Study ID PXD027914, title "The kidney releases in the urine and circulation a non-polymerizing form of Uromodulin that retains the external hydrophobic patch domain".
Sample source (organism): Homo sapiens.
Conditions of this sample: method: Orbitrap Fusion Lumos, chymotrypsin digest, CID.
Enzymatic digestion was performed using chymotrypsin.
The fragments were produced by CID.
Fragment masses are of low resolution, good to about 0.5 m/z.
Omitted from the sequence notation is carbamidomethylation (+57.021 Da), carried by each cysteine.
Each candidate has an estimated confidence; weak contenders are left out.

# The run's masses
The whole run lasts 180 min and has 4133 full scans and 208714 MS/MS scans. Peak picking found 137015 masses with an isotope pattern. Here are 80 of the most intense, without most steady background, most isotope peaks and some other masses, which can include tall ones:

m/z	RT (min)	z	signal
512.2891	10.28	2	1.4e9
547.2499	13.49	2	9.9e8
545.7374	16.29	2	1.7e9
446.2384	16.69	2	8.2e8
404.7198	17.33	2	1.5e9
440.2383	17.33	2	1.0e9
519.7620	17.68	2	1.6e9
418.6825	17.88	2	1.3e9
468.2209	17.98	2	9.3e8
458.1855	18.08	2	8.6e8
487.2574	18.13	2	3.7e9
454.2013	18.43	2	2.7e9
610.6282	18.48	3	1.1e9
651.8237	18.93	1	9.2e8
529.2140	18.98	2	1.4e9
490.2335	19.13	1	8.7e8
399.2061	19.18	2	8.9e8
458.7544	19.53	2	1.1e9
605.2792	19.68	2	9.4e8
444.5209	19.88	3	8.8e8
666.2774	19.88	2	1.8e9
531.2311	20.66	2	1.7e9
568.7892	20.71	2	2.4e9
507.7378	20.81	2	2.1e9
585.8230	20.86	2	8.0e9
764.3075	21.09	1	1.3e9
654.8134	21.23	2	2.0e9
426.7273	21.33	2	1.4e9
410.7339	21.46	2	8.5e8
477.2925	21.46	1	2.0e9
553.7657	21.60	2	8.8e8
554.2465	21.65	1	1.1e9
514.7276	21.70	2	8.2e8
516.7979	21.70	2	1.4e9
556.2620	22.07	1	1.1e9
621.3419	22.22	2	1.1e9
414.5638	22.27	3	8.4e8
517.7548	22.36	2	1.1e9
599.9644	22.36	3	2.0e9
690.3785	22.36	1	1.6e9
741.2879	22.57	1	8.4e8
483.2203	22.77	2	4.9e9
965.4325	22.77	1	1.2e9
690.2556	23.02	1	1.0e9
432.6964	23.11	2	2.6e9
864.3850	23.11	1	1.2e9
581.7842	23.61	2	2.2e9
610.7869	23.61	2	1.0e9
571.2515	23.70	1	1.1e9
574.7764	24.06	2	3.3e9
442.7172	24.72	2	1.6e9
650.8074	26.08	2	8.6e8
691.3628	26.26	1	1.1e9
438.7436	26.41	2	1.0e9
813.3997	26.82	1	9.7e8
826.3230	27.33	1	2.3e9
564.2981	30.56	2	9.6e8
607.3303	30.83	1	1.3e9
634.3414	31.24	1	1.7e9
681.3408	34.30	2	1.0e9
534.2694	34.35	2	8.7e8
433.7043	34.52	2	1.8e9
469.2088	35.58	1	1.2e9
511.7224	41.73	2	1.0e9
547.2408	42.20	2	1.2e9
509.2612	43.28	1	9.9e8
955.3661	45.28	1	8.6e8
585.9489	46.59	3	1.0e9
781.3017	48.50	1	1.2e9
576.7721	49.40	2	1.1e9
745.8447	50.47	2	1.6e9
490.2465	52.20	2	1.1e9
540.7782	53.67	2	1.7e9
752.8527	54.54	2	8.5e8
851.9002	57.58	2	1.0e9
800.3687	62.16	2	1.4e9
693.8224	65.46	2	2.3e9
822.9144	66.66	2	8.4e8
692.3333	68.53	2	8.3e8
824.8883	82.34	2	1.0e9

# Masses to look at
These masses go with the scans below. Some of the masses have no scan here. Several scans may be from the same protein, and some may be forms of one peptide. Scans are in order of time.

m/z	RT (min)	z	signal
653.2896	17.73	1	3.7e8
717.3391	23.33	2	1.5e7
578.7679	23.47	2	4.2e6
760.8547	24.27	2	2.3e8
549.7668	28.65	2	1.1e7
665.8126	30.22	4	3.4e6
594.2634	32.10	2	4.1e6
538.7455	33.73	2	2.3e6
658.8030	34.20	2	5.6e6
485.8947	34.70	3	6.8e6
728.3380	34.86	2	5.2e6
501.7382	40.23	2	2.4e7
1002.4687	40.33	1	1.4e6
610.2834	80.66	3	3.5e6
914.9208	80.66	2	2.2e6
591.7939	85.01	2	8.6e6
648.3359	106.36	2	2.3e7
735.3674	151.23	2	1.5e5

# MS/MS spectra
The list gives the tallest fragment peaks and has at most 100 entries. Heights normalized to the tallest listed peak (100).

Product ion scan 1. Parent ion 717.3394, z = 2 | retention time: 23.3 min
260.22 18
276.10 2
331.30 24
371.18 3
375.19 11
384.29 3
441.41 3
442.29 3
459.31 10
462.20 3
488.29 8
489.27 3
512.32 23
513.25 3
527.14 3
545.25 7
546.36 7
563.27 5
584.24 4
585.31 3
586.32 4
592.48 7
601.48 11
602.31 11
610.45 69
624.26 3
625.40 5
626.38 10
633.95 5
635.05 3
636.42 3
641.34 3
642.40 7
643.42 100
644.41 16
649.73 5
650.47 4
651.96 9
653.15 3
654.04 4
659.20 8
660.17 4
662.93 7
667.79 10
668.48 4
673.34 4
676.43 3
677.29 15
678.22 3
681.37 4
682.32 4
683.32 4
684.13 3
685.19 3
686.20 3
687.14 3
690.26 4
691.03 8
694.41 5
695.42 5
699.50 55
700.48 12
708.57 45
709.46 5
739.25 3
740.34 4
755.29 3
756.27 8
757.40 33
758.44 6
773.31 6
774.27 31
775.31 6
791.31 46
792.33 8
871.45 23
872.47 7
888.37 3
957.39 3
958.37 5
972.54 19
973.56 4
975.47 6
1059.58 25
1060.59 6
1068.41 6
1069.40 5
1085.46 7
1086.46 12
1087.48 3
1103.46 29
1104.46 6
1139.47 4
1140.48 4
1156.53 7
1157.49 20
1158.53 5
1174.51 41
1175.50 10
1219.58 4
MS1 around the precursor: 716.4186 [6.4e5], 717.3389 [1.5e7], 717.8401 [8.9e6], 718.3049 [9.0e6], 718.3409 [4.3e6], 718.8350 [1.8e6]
Assignment: VDCSTNNPSQAKL, confident
From: Clusterin (CLU, P10909)
Peak assignments: 643.42 y6; 610.45 y11^2; 791.31 b7; 708.57 parent-18^2; 1174.51 b11; 757.40 y7; 774.27 b7-17; 1103.46 b10; 1059.58 y10; 331.30 y3; 871.45 y8; 1157.49 b11-17; 972.54 y9; 260.22 y2; 644.41 y6 13C; 677.29 b6; 1086.46 b10-17; 601.48 y11-18^2; 375.19 b3; 626.38 y6-17; 1175.50 b11 13C; 459.31 y4; 667.79 y12^2; 651.96 b12^2; 792.33 b7 13C; 1156.53 b11-18; 1085.46 b10-18; 546.36 y5; 545.25 b5-18; 872.47 y8 13C; 975.47 b9; 758.44 y7 13C; 1060.59 y10 13C; 773.31 b7-18; 775.31 b7-17 13C; 1104.46 b10 13C; 958.37 b9-17; 563.27 b5; 1158.53 b11-17 13C; 625.40 y6-18; 973.56 y9 13C; 1219.58 y11; 957.39 b9-18; 462.20 b4; 1087.48 b10-17 13C; 678.22 b6 13C; 888.37 b8

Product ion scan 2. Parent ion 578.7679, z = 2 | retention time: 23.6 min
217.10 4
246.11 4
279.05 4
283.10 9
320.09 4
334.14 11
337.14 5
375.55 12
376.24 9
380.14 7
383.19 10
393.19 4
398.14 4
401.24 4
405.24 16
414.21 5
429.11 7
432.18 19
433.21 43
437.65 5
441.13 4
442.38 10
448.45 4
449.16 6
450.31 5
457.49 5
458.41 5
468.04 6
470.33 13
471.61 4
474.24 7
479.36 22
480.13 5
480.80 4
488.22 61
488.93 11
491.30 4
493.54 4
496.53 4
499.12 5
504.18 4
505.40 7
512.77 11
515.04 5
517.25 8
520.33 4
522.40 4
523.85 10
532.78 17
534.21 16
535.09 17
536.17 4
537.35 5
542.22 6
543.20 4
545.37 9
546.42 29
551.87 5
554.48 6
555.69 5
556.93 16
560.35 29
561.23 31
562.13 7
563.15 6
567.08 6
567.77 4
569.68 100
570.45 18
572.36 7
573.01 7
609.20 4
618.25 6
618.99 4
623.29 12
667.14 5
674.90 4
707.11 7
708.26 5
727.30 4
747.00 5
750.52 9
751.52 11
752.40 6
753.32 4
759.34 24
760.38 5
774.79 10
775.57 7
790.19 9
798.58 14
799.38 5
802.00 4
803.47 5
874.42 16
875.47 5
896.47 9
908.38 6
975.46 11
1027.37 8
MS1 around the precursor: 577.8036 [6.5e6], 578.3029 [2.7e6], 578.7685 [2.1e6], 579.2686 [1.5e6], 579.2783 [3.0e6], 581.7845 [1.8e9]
Assignment: FTREPQDTY, confident
From: Clusterin (CLU, P10909)
Peak assignments: 569.68 parent-18^2; 488.22 b8^2; 759.34 b6; 534.21 b4; 874.42 b7; 405.24 b3; 623.29 y5; 975.46 b8; 283.10 y2; 517.25 b4-17; 908.38 y7; 875.47 b7 13C; 760.38 b6 13C; 398.14 y3

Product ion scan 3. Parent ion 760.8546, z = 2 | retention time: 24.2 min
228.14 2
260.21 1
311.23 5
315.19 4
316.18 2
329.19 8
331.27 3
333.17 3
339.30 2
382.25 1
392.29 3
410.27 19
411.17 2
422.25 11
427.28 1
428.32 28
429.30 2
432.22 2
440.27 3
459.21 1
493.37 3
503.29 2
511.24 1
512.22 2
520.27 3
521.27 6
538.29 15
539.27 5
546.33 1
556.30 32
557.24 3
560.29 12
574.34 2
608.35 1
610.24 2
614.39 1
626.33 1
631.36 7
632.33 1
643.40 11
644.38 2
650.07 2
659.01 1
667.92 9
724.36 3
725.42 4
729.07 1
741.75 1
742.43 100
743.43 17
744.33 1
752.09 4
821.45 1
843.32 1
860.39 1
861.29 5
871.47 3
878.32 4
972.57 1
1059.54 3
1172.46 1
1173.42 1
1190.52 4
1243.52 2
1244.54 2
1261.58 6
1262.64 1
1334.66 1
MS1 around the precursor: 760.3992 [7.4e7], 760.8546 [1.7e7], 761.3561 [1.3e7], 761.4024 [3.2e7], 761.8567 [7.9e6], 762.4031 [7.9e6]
Against scan 1, this peptide measures about 87.03 Da heavier. The peaks in common include that scan's y3, y6, y8, y10 and y12^2. Shifted by that mass: that scan's b7 to 878.32 (b8 here), b10 to 1190.52 (b11 here), b11 to 1261.58 (b12 here).
Assignment: SVDCSTNNPSQAKL, fairly confident
From: Clusterin (CLU, P10909)
Peak assignments: 643.40 y6; 667.92 y12^2; 521.27 a5; 1261.58 b12; 861.29 b8-17; 1190.52 b11; 752.09 parent-18^2; 878.32 b8; 331.27 y3; 1059.54 y10; 871.47 y8; 644.38 y6 13C; 1262.64 b12 13C

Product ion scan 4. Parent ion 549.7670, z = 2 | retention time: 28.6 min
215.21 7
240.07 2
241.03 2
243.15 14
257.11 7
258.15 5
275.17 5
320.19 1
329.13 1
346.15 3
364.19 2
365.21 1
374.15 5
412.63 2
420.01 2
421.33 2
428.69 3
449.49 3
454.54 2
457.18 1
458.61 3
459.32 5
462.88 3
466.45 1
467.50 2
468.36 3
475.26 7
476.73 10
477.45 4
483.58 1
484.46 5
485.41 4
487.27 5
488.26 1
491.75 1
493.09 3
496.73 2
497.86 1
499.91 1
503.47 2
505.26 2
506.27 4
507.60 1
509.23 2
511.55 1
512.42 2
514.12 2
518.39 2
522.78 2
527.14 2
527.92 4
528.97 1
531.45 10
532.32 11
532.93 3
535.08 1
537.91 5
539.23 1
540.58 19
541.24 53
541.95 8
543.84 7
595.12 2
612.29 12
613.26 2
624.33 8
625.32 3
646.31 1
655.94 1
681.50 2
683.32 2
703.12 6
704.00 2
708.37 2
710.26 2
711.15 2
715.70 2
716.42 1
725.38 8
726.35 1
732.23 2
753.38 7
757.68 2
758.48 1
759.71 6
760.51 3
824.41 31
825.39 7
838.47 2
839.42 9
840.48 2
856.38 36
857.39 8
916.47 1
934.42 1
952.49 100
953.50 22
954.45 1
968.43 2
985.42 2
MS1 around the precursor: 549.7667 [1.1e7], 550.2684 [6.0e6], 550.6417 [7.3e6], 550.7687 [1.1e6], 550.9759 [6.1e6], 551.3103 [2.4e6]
Assignment: LEMIHEAQQ, confident
From: Clusterin (CLU, P10909)
Peak assignments: 952.49 b8; 541.24 parent-18^2; 856.38 y7; 824.41 b7; 953.50 b8 13C; 243.15 b2; 612.29 y5; 476.73 b8^2; 839.42 y7-17; 624.33 b5; 725.38 y6; 857.39 y7 13C; 753.38 b6; 475.26 y4; 825.39 b7 13C; 215.21 a2; 257.11 y2-18; 459.32 a4; 275.17 y2; 487.27 b4; 374.15 b3; 428.69 y7^2; 625.32 b5 13C; 968.43 y8-17; 985.42 y8; 613.26 y5 13C; 840.48 y7-17 13C; 488.26 b4 13C; 726.35 y6 13C

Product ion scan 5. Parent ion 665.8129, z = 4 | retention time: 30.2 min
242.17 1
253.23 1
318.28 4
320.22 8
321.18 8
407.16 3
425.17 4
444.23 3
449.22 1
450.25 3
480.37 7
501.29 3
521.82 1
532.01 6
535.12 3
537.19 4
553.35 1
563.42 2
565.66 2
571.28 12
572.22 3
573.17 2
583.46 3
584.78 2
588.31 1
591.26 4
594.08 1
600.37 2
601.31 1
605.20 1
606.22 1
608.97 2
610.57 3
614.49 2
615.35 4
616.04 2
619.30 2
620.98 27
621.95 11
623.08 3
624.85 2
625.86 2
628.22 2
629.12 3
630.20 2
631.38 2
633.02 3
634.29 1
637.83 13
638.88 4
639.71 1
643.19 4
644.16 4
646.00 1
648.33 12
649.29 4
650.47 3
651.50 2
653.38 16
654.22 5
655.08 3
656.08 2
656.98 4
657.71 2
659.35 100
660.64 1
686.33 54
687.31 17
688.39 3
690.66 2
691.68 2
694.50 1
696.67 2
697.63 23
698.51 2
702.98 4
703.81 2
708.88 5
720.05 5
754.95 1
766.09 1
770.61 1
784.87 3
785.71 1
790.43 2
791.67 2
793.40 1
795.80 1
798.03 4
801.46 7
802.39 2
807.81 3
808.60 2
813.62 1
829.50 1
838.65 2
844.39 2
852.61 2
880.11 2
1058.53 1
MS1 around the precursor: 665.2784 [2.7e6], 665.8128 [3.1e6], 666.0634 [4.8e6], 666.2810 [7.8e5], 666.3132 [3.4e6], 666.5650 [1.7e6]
Assignment: IREGDDDRTVCREIRHN(deam)STGCL, leaning
From: Clusterin (CLU, P10909), if the peptide is right
Peak assignments: 659.35 b11^2; 686.33 b6; 620.98 y15^3; 697.63 y17^3; 687.31 b6 13C; 653.38 y16-18^3 or y16-17^3; 571.28 b5; 801.46 b7; 537.19 y5; 572.22 b5 13C; 450.25 y4; 852.61 y14^2; 802.39 b7 13C

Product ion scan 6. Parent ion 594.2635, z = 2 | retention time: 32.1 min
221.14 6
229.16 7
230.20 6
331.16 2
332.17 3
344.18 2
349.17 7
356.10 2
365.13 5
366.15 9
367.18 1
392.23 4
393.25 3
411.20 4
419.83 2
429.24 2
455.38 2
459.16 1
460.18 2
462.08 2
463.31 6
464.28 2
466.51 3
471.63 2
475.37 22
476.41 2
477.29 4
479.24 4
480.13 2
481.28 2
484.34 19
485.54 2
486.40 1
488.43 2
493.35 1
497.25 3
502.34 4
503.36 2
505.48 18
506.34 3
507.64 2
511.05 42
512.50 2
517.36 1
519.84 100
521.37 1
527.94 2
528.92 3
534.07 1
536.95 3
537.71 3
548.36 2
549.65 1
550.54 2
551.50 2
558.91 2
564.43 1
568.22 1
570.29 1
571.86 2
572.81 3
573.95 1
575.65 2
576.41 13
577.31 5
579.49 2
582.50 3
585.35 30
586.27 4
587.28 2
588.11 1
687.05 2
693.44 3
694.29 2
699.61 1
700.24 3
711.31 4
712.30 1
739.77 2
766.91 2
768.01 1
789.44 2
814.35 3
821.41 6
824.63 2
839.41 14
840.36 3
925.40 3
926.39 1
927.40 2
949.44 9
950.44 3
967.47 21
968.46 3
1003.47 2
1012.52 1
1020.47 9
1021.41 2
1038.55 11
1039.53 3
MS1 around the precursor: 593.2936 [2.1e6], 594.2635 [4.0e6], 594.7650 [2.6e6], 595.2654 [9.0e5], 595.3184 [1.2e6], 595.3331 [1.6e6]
Assignment: EMIHEAQQAM, confident
From: Clusterin (CLU, P10909)
Peak assignments: 519.84 b9^2; 511.05 b9-18^2 or b4; 585.35 parent-18^2; 475.37 b8-18^2; 967.47 b8; 484.34 b8^2; 839.41 b7; 1038.55 b9; 949.44 b8-18; 1020.47 b9-18; 349.17 y3; 221.14 y2; 821.41 b7-18; 477.29 y4; 711.31 b6; 968.46 b8 13C; 332.17 y3-17; 814.35 y7; 840.36 b7 13C; 1039.53 b9 13C; 331.16 y3-18; 712.30 b6 13C

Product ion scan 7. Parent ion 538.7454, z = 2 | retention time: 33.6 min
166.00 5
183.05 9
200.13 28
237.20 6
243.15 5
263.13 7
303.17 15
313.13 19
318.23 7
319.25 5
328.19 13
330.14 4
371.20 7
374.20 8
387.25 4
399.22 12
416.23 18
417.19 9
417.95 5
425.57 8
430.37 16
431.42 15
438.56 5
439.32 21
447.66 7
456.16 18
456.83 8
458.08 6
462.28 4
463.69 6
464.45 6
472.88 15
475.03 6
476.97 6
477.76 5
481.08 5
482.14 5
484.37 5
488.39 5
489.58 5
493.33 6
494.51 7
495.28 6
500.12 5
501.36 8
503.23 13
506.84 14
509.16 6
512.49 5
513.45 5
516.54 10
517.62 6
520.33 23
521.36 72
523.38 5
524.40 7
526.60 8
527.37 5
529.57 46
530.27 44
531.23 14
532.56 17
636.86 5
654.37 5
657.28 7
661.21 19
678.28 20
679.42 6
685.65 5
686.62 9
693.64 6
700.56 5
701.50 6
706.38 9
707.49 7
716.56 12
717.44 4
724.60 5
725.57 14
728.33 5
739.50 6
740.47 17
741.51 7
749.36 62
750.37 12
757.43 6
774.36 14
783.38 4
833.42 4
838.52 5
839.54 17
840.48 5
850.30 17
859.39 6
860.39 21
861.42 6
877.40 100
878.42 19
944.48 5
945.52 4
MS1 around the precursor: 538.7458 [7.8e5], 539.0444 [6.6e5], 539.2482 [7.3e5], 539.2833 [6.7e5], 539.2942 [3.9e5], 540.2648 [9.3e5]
Assignment: AQQAM(ox)DIHF, confident
From: Clusterin (CLU, P10909)
Peak assignments: 877.40 y7; 749.36 y6; 529.57 parent-18^2; 200.13 b2; 439.32 y7^2; 860.39 y7-17; 678.28 y5; 661.21 b6; 878.42 y7 13C; 416.23 y3; 303.17 y2; 531.23 y4; 774.36 b7; 328.19 b3; 503.23 y8^2; 750.37 y6 13C; 399.22 b4; 183.05 b2-17; 679.42 y5 13C; 861.42 y7-17 13C; 859.39 y7-18; 757.43 b7-17; 166.00 y1

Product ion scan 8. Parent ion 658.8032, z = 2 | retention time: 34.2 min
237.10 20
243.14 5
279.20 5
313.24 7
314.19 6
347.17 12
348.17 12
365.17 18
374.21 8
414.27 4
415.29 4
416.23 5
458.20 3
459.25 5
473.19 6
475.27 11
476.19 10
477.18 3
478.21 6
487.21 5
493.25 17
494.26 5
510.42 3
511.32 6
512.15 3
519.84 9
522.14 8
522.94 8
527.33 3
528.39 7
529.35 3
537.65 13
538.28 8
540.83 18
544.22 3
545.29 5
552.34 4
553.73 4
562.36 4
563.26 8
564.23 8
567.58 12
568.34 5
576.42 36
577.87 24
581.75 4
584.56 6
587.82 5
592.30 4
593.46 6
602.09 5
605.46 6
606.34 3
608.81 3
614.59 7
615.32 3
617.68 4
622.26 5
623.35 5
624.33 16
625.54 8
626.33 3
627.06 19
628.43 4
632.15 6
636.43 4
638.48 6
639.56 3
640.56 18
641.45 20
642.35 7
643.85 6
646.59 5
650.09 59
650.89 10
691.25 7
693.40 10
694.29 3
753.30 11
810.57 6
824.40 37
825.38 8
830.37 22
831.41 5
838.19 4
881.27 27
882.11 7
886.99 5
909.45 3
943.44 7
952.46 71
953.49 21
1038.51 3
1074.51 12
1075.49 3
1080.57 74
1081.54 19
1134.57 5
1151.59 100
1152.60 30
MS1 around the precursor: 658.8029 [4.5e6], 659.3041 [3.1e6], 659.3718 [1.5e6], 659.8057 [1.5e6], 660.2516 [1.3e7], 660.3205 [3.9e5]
Against scan 4, this peptide measures about 218.07 Da heavier. The peaks in common include scan 4's b2, b3, b4, b5, b6, b7 and b8. Moved by the same mass: that scan's y2 to 493.25 (y4 here), y4 to 693.40 (y6 here), y5 to 830.37 (y7 here), y6 to 943.44 (y8 here), y7 to 1074.51 (y9 here).
Assignment: LEMIHEAQQAM(ox), confident
From: Clusterin (CLU, P10909)
Peak assignments: 1151.59 b10; 1080.57 b9; 952.46 b8; 650.09 parent-18^2; 824.40 b7; 576.42 b10^2; 1152.60 b10 13C; 830.37 y7; 953.49 b8 13C; 237.10 y2; 1081.54 b9 13C; 540.83 b9^2; 365.17 y3; 493.25 y4; 624.33 b5; 347.17 y3-18; 1074.51 y9; 753.30 b6; 475.27 y4-18; 693.40 y6; 825.38 b7 13C; 564.23 y5; 374.21 b3; 943.44 y8; 1134.57 b10-17; 243.14 b2; 459.25 a4; 494.26 y4 13C; 487.21 b4; 831.41 y7 13C; 1075.49 y9 13C; 694.29 y6 13C

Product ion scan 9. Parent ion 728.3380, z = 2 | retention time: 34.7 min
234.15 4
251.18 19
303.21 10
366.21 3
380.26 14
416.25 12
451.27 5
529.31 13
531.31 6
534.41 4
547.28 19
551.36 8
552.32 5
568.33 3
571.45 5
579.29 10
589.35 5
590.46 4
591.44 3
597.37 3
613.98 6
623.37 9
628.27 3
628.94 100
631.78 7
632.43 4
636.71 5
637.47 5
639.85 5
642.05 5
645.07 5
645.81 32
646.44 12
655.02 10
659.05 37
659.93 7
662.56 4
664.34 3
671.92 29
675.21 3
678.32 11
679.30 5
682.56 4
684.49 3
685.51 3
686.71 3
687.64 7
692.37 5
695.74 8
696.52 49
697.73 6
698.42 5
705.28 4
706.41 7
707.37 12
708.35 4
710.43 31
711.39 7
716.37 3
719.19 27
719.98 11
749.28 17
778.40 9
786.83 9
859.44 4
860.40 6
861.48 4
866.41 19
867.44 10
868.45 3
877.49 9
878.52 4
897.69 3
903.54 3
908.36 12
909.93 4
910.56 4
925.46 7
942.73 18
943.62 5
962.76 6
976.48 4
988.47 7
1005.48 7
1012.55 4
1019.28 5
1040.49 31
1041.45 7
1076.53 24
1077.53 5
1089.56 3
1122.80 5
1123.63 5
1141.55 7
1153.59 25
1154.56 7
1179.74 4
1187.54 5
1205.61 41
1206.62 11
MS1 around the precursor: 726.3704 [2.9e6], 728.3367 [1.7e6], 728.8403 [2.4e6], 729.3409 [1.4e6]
Compared with scan 7, this peptide measures about 379.19 Da heavier. Shared peaks include that scan's y2, y3, y4, y5, y6 and y7. Moved by the same mass: scan 7's b2 to 579.29 (b5 here), b3 to 707.37 (b6 here), b4 to 778.40 (b7 here), b6 to 1040.49 (b9 here), b7 to 1153.59 (b10 here).
Assignment: IHEAQQAM(ox)DIHF, confident
From: Clusterin (CLU, P10909)
Peak assignments: 1205.61 y10; 645.81 b11^2; 1040.49 b9; 671.92 y11^2; 719.19 parent-18^2; 1153.59 b10; 1076.53 y9; 251.18 b2; 749.28 y6; 380.26 b3; 416.25 y3; 707.37 b6; 908.36 b8-17; 678.32 y5; 1206.62 y10 13C; 579.29 b5; 303.21 y2; 877.49 y7; 778.40 b7; 551.36 a5; 1041.45 b9 13C; 988.47 y8-17; 1005.48 y8; 925.46 b8; 1154.56 b10 13C; 531.31 y4; 860.40 y7-17; 1187.54 y10-18; 1077.53 y9 13C; 679.30 y5 13C; 451.27 b4; 861.48 y7-17 13C; 859.44 y7-18; 708.35 b6 13C; 878.52 y7 13C

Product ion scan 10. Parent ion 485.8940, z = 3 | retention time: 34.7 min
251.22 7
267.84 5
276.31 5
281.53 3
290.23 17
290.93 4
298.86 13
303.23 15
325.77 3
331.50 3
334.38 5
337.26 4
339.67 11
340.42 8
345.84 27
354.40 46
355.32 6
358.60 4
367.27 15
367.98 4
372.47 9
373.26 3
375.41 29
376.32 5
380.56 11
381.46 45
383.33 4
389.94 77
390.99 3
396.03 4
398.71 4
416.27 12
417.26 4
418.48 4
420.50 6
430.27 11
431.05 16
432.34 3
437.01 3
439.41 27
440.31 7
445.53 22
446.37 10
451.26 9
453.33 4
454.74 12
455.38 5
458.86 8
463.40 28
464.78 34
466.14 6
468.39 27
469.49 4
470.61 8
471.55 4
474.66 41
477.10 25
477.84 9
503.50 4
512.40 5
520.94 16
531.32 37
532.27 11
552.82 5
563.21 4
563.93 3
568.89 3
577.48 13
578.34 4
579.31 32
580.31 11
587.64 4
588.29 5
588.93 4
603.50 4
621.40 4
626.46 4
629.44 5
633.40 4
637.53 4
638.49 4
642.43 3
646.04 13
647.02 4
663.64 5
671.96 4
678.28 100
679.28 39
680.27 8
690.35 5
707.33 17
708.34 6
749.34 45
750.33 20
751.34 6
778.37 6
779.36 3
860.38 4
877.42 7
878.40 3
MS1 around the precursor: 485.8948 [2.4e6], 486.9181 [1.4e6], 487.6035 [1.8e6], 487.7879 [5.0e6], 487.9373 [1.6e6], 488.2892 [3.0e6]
The same neutral mass as scan 9, at another charge and at about the same time. The peaks in common include that scan's b7, b11^2, y2, y3, y4, y5, y6 and y7.
Assignment: IHEAQQAM(ox)DIHF, confident
From: Clusterin (CLU, P10909)
Peak assignments: 678.28 y5; 389.94 b7^2; 354.40 b6^2; 749.34 y6; 679.28 y5 13C; 531.32 y4; 579.31 b5; 375.41 y6^2; 463.40 b8^2; 439.41 y7^2; 750.33 y6 13C; 707.33 b6; 290.23 b5^2; 520.94 b9^2; 303.23 y2; 577.48 b10^2; 646.04 b11^2; 416.27 y3; 532.27 y4 13C; 339.67 y5^2; 580.31 b5 13C; 451.26 b4; 251.22 b2; 877.42 y7; 708.34 b6 13C; 778.37 b7; 417.26 y3 13C; 779.36 b7 13C; 878.40 y7 13C

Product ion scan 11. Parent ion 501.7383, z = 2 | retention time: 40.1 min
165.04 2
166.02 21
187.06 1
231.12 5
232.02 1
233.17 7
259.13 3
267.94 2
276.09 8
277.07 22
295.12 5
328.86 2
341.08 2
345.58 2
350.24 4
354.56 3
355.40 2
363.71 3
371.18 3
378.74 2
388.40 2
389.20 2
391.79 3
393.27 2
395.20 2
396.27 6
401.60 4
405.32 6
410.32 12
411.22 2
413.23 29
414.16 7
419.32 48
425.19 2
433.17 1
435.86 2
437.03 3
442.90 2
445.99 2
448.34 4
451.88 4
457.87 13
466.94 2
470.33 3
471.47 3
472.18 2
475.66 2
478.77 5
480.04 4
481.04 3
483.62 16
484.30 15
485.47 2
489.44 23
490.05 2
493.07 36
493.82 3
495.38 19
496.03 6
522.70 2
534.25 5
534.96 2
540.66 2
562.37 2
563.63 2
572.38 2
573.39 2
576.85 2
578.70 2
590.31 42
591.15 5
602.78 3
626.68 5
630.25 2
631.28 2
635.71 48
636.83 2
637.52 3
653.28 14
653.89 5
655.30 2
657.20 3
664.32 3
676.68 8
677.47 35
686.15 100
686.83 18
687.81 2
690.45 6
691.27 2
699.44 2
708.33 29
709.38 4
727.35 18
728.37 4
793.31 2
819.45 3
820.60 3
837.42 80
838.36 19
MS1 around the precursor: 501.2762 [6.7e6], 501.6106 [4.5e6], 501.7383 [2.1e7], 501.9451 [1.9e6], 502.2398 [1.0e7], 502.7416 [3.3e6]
Assignment: FQHPPTEF, confident
From: Clusterin (CLU, P10909)
Peak assignments: 837.42 b7; 419.32 b7^2 or y7-18^2; 590.31 y5; 493.07 parent-18^2; 708.33 b6; 413.23 b3; 277.07 y2-18; 166.02 y1; 727.35 y6; 276.09 b2; 414.16 b3 13C; 591.15 y5 13C; 295.12 y2; 728.37 y6 13C; 259.13 b2-17; 819.45 b7-18; 395.20 b3-18

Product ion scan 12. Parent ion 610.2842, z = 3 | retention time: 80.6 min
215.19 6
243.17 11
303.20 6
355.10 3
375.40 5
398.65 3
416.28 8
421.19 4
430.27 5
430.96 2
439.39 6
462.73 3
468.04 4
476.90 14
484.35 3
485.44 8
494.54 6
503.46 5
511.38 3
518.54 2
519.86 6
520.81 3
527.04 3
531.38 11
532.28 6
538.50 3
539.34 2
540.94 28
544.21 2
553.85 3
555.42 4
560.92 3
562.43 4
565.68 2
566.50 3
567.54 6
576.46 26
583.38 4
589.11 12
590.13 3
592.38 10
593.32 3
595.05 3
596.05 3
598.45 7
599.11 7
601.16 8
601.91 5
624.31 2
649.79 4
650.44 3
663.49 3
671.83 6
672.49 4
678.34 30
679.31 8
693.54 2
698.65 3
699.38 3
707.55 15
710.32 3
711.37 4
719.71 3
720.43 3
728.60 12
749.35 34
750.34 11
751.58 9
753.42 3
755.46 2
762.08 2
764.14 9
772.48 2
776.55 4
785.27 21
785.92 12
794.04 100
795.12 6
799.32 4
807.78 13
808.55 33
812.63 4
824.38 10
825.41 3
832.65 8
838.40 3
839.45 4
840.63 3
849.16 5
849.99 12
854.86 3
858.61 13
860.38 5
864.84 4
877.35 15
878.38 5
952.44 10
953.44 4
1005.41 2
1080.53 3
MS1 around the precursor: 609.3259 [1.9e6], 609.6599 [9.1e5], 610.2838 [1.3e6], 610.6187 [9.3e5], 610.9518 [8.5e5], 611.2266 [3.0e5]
Relative to scan 9, the neutral mass is about 373.17 Da heavier. The peaks in common include that scan's y2, y3, y4, y5, y6, y7, y8 and y11^2. Moved by the same mass: scan 9's b2 to 624.31 (b5 here), b3 to 753.42 (b6 here), b4 to 824.38 (b7 here), b5 to 952.44 (b8 here), b6 to 1080.53 (b9 here).
Assignment: LEMIHEAQQAM(ox)DIHF, confident
From: Clusterin (CLU, P10909)
Peak assignments: 794.04 y13^2; 749.35 y6; 678.34 y5; 540.94 b9^2; 576.46 b10^2; 707.55 b12^2; 877.35 y7; 476.90 b8^2; 858.61 y14^2; 728.60 y12^2; 243.17 b2; 531.38 y4; 750.34 y6 13C; 952.44 b8; 824.38 b7; 764.14 b13^2; 416.28 y3; 679.31 y5 13C; 215.19 a2; 671.83 y11^2; 303.20 y2; 878.38 y7 13C; 953.44 b8 13C; 753.42 b6; 825.41 b7 13C; 1080.53 b9; 624.31 b5; 1005.41 y8

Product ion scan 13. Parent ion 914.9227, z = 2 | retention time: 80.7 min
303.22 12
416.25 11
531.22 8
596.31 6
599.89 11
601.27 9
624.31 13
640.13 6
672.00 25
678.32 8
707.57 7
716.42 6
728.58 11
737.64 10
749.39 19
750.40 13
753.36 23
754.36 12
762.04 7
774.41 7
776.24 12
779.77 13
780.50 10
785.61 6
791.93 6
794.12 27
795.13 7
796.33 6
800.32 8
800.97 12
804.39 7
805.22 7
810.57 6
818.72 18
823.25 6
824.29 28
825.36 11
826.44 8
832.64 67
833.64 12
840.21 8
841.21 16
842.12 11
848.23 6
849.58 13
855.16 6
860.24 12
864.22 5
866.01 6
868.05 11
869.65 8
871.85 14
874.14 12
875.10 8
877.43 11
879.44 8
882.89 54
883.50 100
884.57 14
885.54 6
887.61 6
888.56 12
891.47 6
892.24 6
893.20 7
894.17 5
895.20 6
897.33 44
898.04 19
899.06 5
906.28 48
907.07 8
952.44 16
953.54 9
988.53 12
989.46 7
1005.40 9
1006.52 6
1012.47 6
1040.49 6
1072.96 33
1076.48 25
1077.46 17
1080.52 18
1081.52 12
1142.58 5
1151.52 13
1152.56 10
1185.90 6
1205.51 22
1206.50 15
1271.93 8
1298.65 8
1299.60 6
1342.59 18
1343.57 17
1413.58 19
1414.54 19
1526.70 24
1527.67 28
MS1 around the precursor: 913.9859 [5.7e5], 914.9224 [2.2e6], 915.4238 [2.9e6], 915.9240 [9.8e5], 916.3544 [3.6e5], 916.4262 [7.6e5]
Same neutral mass as scan 12, in a different charge state and at about the same time. Recurring here: scan 12's y4, y5, y6, y7, y8, y11^2, y12^2 and y13^2.
Assignment: LEMIHEAQQAM(ox)DIHF, confident
From: Clusterin (CLU, P10909)
Peak assignments: 832.64 b14^2; 906.28 parent-18^2; 824.29 b7; 794.12 y13^2; 672.00 y11^2; 1076.48 y9; 1526.70 b13; 753.36 b6; 1205.51 y10; 749.39 y6; 1413.58 b12; 1414.54 b12 13C; 1080.52 b9; 1342.59 y11; 1343.57 y11 13C; 1077.46 y9 13C; 952.44 b8; 1206.50 y10 13C; 624.31 b5; 1151.52 b10; 303.22 y2; 1081.52 b9 13C; 754.36 b6 13C; 728.58 y12^2; 416.25 y3; 825.36 b7 13C; 877.43 y7; 1152.56 b10 13C; 1005.40 y8; 953.54 b8 13C; 678.32 y5; 1298.65 b11; 531.22 y4; 1299.60 b11 13C; 596.31 a5; 1006.52 y8 13C

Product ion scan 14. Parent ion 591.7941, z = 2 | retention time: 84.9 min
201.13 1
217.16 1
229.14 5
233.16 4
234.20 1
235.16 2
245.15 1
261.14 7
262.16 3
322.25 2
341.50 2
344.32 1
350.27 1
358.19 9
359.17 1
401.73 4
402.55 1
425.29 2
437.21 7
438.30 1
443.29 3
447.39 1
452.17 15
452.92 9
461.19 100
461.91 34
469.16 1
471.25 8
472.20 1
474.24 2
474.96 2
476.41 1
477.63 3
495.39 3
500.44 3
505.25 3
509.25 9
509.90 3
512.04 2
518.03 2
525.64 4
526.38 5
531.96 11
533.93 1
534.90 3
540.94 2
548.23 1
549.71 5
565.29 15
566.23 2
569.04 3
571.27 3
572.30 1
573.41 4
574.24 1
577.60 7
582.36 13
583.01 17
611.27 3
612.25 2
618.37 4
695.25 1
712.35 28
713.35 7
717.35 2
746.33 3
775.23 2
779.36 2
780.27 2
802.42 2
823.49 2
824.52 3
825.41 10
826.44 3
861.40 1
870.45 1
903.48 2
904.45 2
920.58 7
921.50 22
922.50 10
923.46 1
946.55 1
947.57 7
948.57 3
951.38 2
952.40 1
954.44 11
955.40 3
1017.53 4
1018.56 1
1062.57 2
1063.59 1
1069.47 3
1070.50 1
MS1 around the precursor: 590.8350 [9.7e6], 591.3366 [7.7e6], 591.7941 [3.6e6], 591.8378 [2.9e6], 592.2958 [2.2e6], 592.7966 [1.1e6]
Assignment: IDELFQDRF, confident
From: Clusterin (CLU, P10909)
Peak assignments: 712.35 y5; 583.01 parent-18^2; 565.29 y4; 954.44 y7; 825.41 y6; 358.19 b3; 509.25 b8^2; 471.25 b4; 437.21 y3; 713.35 y5 13C; 229.14 b2; 618.37 b5; 1017.53 b8; 1069.47 y8; 746.33 b6; 955.40 y7 13C; 826.44 y6 13C; 443.29 a4; 566.23 y4 13C; 322.25 y2; 359.17 b3 13C; 438.30 y3 13C; 472.20 b4 13C; 1018.56 b8 13C; 1070.50 y8 13C

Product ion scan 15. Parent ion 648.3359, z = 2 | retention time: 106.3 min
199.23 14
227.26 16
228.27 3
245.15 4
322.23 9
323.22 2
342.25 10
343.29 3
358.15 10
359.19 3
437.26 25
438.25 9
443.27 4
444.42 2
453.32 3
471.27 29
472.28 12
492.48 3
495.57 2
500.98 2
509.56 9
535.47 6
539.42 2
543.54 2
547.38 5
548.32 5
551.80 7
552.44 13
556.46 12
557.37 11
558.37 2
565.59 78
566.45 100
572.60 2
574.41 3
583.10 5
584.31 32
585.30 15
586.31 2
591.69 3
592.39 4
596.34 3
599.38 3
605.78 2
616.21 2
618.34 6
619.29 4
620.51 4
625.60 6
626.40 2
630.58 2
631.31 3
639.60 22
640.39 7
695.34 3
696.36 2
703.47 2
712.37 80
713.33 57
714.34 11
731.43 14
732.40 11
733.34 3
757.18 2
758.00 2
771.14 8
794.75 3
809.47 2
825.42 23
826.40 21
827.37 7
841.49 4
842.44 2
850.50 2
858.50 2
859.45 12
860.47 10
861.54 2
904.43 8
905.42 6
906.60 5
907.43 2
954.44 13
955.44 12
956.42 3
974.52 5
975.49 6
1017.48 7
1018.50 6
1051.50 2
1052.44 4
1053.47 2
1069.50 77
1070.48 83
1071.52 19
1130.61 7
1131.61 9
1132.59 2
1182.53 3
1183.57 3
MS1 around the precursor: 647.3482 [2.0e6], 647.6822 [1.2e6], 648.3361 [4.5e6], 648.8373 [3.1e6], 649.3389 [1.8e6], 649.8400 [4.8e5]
Compared with scan 14, the neutral mass is about 113.08 Da heavier. The peaks in common include that scan's y2, y3, y5, y6, y7 and y8. Moved by the same mass: scan 14's b2 to 342.25 (b3 here), b3 to 471.27 (b4 here), b4 to 584.31 (b5 here), b5 to 731.43 (b6 here), b6 to 859.45 (b7 here).
Assignment: IIDELFQDRF, confident
From: Clusterin (CLU, P10909)
Peak assignments: 712.37 y5; 1069.50 y8; 584.31 b5; 471.27 b4; 437.26 y3; 825.42 y6; 639.60 parent-18^2; 227.26 b2; 585.30 b5 13C; 731.43 b6; 199.23 a2; 954.44 y7; 859.45 b7; 472.28 b4 13C; 342.25 b3; 322.23 y2; 438.25 y3 13C; 1130.61 b9; 548.32 y4-17; 974.52 b8; 547.38 y4-18; 443.27 a4; 841.49 b7-18; 695.34 y5-17; 453.32 b4-18; 1182.53 y9; 703.47 a6; 1051.50 y8-18

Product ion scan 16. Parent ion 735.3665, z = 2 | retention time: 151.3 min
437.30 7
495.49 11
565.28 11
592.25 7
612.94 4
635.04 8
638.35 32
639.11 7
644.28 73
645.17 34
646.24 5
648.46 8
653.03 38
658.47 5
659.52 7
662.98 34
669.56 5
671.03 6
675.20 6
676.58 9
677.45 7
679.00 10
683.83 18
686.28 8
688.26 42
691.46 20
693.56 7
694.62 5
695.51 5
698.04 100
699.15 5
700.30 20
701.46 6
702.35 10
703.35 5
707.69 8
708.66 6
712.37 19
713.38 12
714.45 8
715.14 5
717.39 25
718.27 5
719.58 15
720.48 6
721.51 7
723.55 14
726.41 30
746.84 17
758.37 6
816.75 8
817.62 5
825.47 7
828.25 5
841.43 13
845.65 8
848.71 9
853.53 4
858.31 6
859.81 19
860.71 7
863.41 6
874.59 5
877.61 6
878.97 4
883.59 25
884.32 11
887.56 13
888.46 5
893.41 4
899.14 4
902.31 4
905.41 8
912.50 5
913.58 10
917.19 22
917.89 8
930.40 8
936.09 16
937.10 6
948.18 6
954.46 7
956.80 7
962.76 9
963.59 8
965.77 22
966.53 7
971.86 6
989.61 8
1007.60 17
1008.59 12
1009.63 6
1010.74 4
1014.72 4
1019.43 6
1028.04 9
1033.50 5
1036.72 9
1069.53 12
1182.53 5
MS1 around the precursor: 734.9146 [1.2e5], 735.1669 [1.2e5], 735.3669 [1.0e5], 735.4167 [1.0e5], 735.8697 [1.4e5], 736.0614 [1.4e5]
Against scan 15, this peptide measures about 174.06 Da heavier. The peaks in common include scan 15's y3, y5, y6, y7, y8 and y9. Moved by the same mass: that scan's b5 to 758.37 (b7 here), b6 to 905.41 (b8 here), b7 to 1033.50 (b9 here).
Assignment: SSIIDELFQDRF, confident
From: Clusterin (CLU, P10909)
Peak assignments: 653.03 b11^2; 726.41 parent-18^2; 712.37 y5; 887.56 b8-18; 1069.53 y8; 565.28 y4; 648.46 y10^2; 905.41 b8; 954.46 y7; 825.47 y6; 437.30 y3; 758.37 b7; 888.46 b8-18 13C; 1182.53 y9; 1033.50 b9

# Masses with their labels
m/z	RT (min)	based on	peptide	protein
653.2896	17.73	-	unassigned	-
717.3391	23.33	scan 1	VDCSTNNPSQAKL	CLU
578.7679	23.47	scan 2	FTREPQDTY	CLU
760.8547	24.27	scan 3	SVDCSTNNPSQAKL	CLU
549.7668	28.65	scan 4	LEMIHEAQQ	CLU
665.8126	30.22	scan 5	IREGDDDRTVCREIRHN(deam)STGCL (uncertain)	CLU, if the peptide is right
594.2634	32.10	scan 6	EMIHEAQQAM	CLU
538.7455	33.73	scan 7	AQQAM(ox)DIHF	CLU
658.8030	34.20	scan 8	LEMIHEAQQAM(ox)	CLU
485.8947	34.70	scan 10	IHEAQQAM(ox)DIHF	CLU
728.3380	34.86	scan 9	IHEAQQAM(ox)DIHF	CLU
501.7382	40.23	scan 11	FQHPPTEF	CLU
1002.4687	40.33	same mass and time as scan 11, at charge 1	FQHPPTEF	CLU
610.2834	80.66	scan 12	LEMIHEAQQAM(ox)DIHF	CLU
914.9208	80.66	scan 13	LEMIHEAQQAM(ox)DIHF	CLU
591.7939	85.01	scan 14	IDELFQDRF	CLU
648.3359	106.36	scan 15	IIDELFQDRF	CLU
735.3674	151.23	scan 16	SSIIDELFQDRF	CLU

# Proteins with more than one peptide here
- Scans 1, 2, 3, 4, 6, 7, 8, 9, 10, 11, 12, 13, 14, 15 and 16: 13 peptides of Clusterin (CLU, P10909). These scans cover residues 184-204, 248-262, 267-274 and 310-323 of its 449 residues. Scan 5 may belong here too.